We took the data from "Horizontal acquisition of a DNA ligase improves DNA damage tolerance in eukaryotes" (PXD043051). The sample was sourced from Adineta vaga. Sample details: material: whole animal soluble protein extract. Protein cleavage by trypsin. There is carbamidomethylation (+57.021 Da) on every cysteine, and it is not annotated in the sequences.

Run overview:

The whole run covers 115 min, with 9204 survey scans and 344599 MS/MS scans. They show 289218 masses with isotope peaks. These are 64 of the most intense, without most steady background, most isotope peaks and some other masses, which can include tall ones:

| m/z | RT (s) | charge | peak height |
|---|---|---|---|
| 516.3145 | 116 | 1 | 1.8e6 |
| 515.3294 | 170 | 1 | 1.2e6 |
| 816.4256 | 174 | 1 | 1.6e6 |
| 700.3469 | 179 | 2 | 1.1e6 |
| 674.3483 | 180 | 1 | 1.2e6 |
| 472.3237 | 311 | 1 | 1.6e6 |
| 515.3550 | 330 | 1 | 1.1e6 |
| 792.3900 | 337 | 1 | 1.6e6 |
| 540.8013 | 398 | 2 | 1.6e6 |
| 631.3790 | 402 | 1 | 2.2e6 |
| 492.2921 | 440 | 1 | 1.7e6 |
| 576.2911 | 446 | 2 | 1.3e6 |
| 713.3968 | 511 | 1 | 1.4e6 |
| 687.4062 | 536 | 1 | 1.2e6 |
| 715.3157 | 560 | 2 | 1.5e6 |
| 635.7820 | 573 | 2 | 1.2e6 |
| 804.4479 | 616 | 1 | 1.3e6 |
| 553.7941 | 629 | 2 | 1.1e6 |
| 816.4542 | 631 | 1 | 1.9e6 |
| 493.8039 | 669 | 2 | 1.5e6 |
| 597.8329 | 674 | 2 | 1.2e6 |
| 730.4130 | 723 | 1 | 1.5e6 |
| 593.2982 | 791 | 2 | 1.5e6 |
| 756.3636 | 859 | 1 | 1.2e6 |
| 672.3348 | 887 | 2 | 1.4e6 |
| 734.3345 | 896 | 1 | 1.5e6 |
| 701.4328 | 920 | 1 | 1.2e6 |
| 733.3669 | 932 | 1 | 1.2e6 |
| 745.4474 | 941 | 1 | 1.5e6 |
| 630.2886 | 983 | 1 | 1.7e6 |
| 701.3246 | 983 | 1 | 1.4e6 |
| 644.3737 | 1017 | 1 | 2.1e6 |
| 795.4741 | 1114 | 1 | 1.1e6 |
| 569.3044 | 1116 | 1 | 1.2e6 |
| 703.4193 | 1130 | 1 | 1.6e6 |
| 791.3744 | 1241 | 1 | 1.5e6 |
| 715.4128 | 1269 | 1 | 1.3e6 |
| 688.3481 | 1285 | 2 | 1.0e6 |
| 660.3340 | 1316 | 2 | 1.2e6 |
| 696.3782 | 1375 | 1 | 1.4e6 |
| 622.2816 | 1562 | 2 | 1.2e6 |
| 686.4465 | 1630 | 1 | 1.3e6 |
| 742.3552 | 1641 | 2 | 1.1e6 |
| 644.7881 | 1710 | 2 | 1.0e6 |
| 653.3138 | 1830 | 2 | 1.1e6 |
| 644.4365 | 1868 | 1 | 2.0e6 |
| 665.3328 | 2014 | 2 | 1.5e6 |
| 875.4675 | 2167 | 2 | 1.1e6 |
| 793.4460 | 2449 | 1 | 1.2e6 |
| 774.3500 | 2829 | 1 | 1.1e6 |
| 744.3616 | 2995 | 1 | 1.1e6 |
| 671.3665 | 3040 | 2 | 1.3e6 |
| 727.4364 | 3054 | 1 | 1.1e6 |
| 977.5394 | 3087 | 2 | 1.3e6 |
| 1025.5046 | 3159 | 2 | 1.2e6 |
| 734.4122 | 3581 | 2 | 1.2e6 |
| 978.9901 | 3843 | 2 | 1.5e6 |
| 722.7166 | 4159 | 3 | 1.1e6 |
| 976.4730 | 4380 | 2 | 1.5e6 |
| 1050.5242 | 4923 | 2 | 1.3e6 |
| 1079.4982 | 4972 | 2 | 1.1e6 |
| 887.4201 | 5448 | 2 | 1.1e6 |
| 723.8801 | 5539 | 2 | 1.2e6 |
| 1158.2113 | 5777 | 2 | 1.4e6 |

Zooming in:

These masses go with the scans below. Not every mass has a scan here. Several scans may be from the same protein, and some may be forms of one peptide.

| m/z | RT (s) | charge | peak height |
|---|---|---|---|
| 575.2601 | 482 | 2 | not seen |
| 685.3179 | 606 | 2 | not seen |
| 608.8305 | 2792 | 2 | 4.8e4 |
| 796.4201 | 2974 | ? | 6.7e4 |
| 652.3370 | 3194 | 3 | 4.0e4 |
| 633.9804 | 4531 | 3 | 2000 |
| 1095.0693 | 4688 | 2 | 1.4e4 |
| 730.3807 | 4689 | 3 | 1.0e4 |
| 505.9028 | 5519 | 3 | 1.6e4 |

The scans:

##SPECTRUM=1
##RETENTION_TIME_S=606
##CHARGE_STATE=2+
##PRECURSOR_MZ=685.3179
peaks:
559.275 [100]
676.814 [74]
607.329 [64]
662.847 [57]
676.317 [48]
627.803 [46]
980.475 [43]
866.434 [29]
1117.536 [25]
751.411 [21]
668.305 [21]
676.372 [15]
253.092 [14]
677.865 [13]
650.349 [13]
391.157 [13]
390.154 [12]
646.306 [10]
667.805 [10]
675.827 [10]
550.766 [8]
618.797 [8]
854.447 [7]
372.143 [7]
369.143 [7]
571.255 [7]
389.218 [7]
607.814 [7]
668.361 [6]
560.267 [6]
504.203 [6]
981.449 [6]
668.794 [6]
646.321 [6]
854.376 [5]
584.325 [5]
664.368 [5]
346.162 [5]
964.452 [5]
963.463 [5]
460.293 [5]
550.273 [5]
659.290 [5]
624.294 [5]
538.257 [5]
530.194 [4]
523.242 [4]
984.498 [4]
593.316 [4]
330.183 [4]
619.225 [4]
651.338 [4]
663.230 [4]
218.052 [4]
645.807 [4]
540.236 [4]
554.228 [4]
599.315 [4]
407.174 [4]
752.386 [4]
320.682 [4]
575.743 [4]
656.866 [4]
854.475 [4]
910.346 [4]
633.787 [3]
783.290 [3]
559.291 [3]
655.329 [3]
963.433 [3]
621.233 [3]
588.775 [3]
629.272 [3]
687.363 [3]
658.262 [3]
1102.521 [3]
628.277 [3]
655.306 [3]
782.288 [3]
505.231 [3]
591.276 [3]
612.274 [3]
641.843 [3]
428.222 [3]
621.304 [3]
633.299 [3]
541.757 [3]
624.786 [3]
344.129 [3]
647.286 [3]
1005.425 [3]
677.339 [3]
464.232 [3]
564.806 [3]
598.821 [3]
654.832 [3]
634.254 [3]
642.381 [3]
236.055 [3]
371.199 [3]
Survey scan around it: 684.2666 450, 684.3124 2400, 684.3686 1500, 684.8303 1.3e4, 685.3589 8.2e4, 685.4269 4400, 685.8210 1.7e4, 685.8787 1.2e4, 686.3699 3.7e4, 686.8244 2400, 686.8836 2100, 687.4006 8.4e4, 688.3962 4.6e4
Suggested sequence: DHHNDYQLTAR
How sure: 99%
Protein: Nucleolar protein 16 (EDS130_LOCUS14863, A0A814GS98, Adineta ricciae)
Peak identities:
b2: 253.09
b3-H2O: 372.14
b3: 390.15
y4: 460.29
b4: 504.20
y9-H2O²⁺: 550.27
y9-NH3²⁺: 550.77
b9-NH3²⁺: 554.23
y9²⁺: 559.28
y10-H2O²⁺: 618.80
b5: 619.23
y10²⁺: 627.80
precursor-H2O²⁺: 676.32
precursor-H2O²⁺+i: 676.81
y6: 751.41
b6: 782.29
y7: 866.43
b7: 910.35
y8-NH3: 963.46
y8: 980.48
b8-H2O: 1005.43
y9: 1117.54

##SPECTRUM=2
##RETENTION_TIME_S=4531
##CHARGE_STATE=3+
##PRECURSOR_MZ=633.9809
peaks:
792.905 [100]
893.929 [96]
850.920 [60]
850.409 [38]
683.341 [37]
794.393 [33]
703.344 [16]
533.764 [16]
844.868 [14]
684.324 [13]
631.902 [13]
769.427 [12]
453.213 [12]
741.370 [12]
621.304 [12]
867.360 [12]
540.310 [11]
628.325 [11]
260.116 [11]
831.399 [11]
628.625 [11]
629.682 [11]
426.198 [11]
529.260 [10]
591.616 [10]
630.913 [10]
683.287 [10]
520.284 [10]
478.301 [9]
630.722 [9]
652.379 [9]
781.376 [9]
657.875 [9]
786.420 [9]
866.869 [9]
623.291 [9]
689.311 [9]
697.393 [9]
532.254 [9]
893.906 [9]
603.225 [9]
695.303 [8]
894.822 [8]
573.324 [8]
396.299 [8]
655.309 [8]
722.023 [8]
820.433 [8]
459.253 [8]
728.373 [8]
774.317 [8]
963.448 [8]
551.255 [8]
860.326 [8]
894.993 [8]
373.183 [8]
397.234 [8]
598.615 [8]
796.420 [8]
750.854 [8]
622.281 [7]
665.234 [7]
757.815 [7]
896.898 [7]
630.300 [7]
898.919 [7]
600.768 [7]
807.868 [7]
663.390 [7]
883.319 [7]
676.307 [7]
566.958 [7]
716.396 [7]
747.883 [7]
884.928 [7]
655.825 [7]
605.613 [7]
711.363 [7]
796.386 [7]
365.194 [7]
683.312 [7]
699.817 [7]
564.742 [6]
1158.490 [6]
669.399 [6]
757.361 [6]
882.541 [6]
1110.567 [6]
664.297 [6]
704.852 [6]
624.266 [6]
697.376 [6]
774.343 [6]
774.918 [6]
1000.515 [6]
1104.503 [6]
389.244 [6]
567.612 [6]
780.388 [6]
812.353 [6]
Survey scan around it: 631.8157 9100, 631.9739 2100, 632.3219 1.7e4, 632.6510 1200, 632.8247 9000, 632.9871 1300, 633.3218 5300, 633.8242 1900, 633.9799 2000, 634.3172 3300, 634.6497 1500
Suggested sequence: ISDPDRLFCIYMIEK
How sure: 99%
Protein: Nucleolar protein 16 (EDS130_LOCUS14863, A0A814GS98, Adineta ricciae)
Peak identities:
y3: 389.24
y4: 520.28
y5: 683.34
b6: 684.32
b7-NH3: 780.39
y12²⁺: 792.91
y6: 796.42
y13²⁺: 850.41
y14-H2O²⁺: 884.93
y14²⁺: 893.93
b9: 1104.50

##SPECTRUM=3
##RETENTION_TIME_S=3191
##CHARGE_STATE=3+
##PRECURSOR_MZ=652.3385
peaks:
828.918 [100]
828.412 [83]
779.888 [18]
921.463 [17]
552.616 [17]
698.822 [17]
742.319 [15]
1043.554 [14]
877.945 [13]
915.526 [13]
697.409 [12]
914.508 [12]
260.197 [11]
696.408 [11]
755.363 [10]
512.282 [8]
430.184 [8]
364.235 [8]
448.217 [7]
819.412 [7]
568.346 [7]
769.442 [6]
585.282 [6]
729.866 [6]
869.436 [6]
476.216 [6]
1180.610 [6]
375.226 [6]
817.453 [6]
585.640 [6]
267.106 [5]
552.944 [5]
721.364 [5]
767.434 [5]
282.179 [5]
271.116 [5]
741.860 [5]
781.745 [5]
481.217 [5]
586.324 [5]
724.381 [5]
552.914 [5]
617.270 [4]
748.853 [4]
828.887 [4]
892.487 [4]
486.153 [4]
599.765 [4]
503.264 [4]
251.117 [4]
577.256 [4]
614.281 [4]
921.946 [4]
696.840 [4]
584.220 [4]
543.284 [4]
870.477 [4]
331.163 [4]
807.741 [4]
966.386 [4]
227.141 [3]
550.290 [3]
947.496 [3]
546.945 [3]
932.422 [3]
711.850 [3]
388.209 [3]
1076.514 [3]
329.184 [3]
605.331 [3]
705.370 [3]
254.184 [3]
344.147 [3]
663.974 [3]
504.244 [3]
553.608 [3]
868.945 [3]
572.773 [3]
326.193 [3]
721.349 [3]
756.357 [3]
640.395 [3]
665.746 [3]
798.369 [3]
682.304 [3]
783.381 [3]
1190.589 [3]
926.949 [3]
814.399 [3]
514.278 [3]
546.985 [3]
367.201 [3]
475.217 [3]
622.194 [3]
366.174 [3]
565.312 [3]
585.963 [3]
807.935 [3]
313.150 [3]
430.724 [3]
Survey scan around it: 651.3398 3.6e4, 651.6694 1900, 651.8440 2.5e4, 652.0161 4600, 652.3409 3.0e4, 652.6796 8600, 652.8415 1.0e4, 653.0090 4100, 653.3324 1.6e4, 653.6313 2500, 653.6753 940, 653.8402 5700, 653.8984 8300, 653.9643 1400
Suggested sequence: LSVPTNYHEFALAHDIK
How sure: 50%
Close rivals: LSVPTNYHEFALAHDLK 50%
I/L variants: identical fragment masses.
Protein: Nucleolar protein 16 (EDS130_LOCUS14863, A0A814GS98, Adineta ricciae)
Peak identities, assuming the first:
y2: 260.20
b3-H2O: 282.18
PTN internal: 313.15
y3: 375.23
b8-NH3²⁺: 448.22
PTNY internal: 476.22
y4: 512.28
y5-H2O: 565.31
y6: 696.41
PTNYHE internal: 742.32
y7: 767.43
y13²⁺: 779.89
y14-H2O²⁺: 819.41
y14²⁺: 828.41
y14²⁺+i: 828.92
y15-H2O²⁺: 868.95
y15-NH3²⁺: 869.44
y15²⁺: 877.95
y8: 914.51
y16²⁺: 921.46
y9: 1043.55
y10: 1180.61

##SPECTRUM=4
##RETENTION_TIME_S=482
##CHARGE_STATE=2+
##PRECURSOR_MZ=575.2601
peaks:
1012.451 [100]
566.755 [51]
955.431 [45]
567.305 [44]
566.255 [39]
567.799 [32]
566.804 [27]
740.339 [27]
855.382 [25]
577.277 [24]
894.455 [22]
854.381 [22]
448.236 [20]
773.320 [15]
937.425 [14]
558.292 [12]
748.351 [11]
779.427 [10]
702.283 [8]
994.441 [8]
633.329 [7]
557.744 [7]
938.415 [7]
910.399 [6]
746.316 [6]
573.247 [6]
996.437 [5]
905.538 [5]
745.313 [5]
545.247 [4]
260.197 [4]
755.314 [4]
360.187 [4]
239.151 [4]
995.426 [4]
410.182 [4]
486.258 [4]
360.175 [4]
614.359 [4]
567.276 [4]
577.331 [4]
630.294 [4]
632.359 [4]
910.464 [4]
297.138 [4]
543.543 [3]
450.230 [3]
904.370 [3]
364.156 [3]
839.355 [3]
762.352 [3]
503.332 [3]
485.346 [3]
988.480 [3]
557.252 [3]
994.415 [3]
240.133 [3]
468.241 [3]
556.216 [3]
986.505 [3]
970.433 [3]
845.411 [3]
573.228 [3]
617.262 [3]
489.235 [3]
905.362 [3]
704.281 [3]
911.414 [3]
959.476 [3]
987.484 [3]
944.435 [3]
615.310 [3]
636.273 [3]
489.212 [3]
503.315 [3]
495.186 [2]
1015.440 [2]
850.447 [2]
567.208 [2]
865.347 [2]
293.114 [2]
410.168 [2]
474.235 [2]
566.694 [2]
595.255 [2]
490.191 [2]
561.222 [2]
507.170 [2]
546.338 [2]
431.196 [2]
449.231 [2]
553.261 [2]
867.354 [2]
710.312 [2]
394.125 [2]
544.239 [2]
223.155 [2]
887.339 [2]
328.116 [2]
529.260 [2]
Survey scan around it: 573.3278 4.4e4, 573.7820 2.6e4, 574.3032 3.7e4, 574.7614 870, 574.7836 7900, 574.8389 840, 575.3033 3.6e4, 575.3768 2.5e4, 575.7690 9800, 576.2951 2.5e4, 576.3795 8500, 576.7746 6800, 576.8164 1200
Suggested sequence: HGTNYEAMAR
How sure: 99%
Protein: Nucleolar protein 16 (EDS130_LOCUS14863, A0A814GS98, Adineta ricciae)
Peak identities:
YE internal: 293.11
y3-NH3: 360.18
b4: 410.18
y4: 448.24
a5: 545.25
b5-NH3: 556.22
precursor-H2O²⁺: 566.26
precursor-NH3²⁺: 566.76
b5: 573.25
y5: 577.28
b6: 702.28
y6: 740.34
b7-H2O: 755.31
b7: 773.32
y7: 854.38
b8-NH3: 887.34
b8: 904.37
y8-H2O: 937.43
y8-NH3: 938.42
y8: 955.43
y9-H2O: 994.44
y9-NH3: 995.43
y9: 1012.45
Probably mixed in: QKDFEDKLK (2+), giving y2 260.20, y4 503.32, y5 632.36, y6 779.43, y7 894.46

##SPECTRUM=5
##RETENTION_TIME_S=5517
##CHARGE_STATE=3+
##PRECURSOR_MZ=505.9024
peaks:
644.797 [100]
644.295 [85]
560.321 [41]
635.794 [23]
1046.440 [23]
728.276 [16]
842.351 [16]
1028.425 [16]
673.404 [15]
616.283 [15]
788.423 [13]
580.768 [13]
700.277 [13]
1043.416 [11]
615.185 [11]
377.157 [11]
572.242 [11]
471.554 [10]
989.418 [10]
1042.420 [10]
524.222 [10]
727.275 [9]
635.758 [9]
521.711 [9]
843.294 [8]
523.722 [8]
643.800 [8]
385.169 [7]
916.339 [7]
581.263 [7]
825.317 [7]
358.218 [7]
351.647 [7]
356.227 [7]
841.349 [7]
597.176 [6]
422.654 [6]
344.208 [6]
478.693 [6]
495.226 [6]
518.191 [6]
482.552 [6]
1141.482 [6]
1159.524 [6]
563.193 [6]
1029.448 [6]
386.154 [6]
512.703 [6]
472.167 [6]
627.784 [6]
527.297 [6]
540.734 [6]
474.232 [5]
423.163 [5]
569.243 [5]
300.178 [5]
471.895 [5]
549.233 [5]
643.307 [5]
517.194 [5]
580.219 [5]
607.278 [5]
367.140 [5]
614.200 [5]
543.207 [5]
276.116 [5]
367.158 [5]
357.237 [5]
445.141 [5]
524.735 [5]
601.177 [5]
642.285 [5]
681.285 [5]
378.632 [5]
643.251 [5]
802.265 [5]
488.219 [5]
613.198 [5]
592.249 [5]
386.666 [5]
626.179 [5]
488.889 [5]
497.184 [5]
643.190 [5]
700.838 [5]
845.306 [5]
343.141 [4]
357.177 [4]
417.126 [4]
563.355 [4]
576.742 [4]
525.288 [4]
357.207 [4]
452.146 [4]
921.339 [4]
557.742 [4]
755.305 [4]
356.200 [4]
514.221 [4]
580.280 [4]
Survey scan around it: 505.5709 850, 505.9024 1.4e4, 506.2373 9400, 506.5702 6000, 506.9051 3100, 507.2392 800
Suggested sequence: no reliable match

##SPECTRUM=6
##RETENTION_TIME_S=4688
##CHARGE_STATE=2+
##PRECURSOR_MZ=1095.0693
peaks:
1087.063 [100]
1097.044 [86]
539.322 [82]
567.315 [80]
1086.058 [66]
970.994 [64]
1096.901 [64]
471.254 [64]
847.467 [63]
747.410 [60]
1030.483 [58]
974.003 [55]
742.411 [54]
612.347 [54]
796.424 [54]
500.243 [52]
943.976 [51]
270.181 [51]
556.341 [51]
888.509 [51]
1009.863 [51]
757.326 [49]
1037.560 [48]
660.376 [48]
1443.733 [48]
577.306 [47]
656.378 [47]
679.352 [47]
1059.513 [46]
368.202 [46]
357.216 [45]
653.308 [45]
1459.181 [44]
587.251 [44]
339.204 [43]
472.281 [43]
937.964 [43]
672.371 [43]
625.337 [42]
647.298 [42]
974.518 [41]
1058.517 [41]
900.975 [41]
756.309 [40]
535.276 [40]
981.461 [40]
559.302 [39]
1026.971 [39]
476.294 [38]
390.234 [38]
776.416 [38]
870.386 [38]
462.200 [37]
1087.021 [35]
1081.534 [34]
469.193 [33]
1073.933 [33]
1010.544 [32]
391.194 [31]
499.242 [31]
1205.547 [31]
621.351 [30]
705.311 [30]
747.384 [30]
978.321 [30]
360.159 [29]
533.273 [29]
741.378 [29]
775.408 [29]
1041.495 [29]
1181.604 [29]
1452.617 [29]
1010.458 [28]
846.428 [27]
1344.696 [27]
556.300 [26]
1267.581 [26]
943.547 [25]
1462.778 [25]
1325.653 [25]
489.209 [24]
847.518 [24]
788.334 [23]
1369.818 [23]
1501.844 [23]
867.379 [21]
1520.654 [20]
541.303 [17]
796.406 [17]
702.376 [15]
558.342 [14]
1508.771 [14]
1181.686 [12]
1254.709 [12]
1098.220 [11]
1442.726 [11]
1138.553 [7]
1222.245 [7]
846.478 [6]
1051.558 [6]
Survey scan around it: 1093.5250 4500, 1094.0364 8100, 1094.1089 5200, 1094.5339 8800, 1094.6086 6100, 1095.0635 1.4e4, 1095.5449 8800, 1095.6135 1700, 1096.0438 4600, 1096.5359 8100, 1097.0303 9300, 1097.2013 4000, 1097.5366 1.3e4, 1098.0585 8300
Suggested sequence: DKLNLYVYEYLYHIGASK
How sure: 99%
Protein: LisH domain-containing protein (EDS130_LOCUS11203, A0A814BNE1, Adineta ricciae)
Peak identities:
b3-H2O: 339.20
b3: 357.22
b4: 471.25
b5-NH3: 567.32
y6: 612.35
b6: 747.41
y7: 775.41
b7: 846.48
y8: 888.51
y17²⁺: 1037.56
y9: 1051.56
precursor-H2O²⁺: 1086.06
y11-H2O: 1325.65
y12: 1442.73

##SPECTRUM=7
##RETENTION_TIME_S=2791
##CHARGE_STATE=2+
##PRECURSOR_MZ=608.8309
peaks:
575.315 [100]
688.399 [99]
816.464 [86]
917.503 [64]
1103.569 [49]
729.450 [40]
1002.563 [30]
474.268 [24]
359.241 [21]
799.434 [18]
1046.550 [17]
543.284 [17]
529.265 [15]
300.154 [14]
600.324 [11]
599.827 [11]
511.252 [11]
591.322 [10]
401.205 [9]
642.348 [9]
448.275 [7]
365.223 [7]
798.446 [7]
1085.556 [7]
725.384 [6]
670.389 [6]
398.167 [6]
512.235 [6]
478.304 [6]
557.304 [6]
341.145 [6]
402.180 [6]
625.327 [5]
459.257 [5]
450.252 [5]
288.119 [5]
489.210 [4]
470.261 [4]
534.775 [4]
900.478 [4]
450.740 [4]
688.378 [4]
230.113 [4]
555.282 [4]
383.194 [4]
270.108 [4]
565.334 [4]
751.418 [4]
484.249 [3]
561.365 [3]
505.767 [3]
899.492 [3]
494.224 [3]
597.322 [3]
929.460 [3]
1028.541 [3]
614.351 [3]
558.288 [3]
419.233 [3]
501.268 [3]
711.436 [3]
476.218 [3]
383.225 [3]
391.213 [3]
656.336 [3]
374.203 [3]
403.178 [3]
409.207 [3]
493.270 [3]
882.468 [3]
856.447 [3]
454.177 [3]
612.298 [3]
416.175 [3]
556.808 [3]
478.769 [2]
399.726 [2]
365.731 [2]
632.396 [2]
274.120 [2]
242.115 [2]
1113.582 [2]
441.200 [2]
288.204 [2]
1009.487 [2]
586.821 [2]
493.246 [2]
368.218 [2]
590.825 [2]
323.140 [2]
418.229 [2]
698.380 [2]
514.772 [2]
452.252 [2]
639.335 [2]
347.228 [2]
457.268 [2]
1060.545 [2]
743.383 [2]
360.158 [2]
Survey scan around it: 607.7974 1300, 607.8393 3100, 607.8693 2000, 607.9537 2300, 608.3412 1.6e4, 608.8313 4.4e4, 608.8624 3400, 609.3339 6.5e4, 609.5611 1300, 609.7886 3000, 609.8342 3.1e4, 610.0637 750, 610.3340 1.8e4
Suggested sequence: IGETQLTDALR
How sure: 75%
Peak identities:
TQ internal: 230.11
GET-H2O internal: 270.11
GET internal: 288.12
y2: 288.20
b3: 300.15
y3: 359.24
b4-H2O: 383.19
y7-H2O²⁺: 399.73
b4: 401.21
GETQ internal: 416.18
y8-H2O²⁺: 450.25
y8-NH3²⁺: 450.74
y8²⁺: 459.26
y4: 474.27
a5: 501.27
b5-H2O: 511.25
b5-NH3: 512.24
y9-H2O²⁺: 514.77
b5: 529.27
y10-H2O²⁺: 543.28
y5-H2O: 557.30
y5-NH3: 558.29
y5: 575.32
precursor-H2O²⁺: 599.83
precursor-NH3²⁺: 600.32
a6: 614.35
b6-NH3: 625.33
b6: 642.35
y6-H2O: 670.39
y6: 688.40
b7-H2O: 725.38
y7-H2O: 798.45
y7-NH3: 799.43
y7: 816.46
y8-H2O: 899.49
y8-NH3: 900.48
y8: 917.50
b9: 929.46
y9-H2O: 1028.54
y9: 1046.55
y10-H2O: 1085.56
y10: 1103.57

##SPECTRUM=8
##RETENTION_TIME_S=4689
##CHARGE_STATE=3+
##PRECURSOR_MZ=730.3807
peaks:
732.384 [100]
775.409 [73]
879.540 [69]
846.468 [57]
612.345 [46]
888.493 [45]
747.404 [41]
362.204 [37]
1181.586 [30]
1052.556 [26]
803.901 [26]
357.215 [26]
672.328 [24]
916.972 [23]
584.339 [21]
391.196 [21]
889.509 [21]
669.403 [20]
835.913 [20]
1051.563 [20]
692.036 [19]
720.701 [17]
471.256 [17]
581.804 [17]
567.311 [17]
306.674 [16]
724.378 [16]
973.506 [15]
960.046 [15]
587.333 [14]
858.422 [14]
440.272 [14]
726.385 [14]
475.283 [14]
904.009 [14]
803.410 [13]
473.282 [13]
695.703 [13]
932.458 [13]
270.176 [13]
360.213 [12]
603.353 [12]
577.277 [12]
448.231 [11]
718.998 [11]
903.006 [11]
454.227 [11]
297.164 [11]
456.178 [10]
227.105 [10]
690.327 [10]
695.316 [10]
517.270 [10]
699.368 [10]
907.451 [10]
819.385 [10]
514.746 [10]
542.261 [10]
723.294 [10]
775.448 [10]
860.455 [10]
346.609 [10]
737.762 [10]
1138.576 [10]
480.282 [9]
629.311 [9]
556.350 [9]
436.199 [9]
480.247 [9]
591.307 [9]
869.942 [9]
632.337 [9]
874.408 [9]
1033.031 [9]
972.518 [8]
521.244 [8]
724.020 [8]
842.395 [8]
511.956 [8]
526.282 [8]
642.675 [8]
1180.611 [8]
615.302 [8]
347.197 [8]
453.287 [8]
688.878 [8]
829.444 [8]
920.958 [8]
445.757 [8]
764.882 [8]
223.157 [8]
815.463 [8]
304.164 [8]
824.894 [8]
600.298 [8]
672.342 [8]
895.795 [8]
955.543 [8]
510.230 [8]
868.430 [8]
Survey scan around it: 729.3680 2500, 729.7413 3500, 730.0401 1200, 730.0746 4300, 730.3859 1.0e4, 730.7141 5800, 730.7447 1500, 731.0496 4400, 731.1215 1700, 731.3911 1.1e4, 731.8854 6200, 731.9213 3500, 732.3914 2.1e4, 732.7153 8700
The same neutral mass as scan 6, in a different charge state and at about the same time. Shared peaks include that scan's b3, b4, b6, b7, y6, y7, y8 and y9.
Suggested sequence: DKLNLYVYEYLYHIGASK
How sure: 99%
Protein: LisH domain-containing protein (EDS130_LOCUS11203, A0A814BNE1, Adineta ricciae)
Peak identities:
b2-NH3: 227.11
y6²⁺: 306.67
b3: 357.22
y4: 362.20
NLY internal: 391.20
b4-NH3: 454.23
YEY internal: 456.18
b4: 471.26
y5: 475.28
y9-H2O²⁺: 517.27
y9²⁺: 526.28
b5-NH3: 567.31
YLYH internal: 577.28
y10-H2O²⁺: 581.80
b5: 584.34
y6: 612.35
y11²⁺: 672.34
y17³⁺: 692.04
precursor-H2O³⁺: 724.38
b6: 747.40
y7: 775.41
y13²⁺: 803.41
b7-NH3: 829.44
b7: 846.47
y8: 888.49
y15²⁺: 916.97
y16²⁺: 973.51
y9: 1051.56
b9: 1138.58
y10: 1180.61

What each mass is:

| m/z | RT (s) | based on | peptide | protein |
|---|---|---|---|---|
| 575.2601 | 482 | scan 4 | HGTNYEAMAR | Nucleolar protein 16 (A0A814GS98) |
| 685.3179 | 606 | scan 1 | DHHNDYQLTAR | Nucleolar protein 16 (A0A814GS98) |
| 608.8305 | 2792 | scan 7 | IGETQLTDALR (uncertain) | - |
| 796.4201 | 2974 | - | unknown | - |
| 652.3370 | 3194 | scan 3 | LSVPTNYHEFALAHDIK (I or L uncertain) | Nucleolar protein 16 (A0A814GS98) |
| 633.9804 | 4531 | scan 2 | ISDPDRLFCIYMIEK | Nucleolar protein 16 (A0A814GS98) |
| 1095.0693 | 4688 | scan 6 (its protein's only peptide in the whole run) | DKLNLYVYEYLYHIGASK | LisH domain-containing protein (A0A814BNE1) (rests on one peptide) |
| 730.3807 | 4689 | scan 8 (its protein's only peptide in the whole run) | DKLNLYVYEYLYHIGASK | LisH domain-containing protein (A0A814BNE1) (rests on one peptide) |
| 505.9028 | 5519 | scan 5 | unknown | - |

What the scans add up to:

- Scans 1, 2, 3 and 4: 4 peptides of Nucleolar protein 16 (EDS130_LOCUS14863, A0A814GS98, Adineta ricciae). These scans cover residues 48-64 and 140-175 of its 212 residues.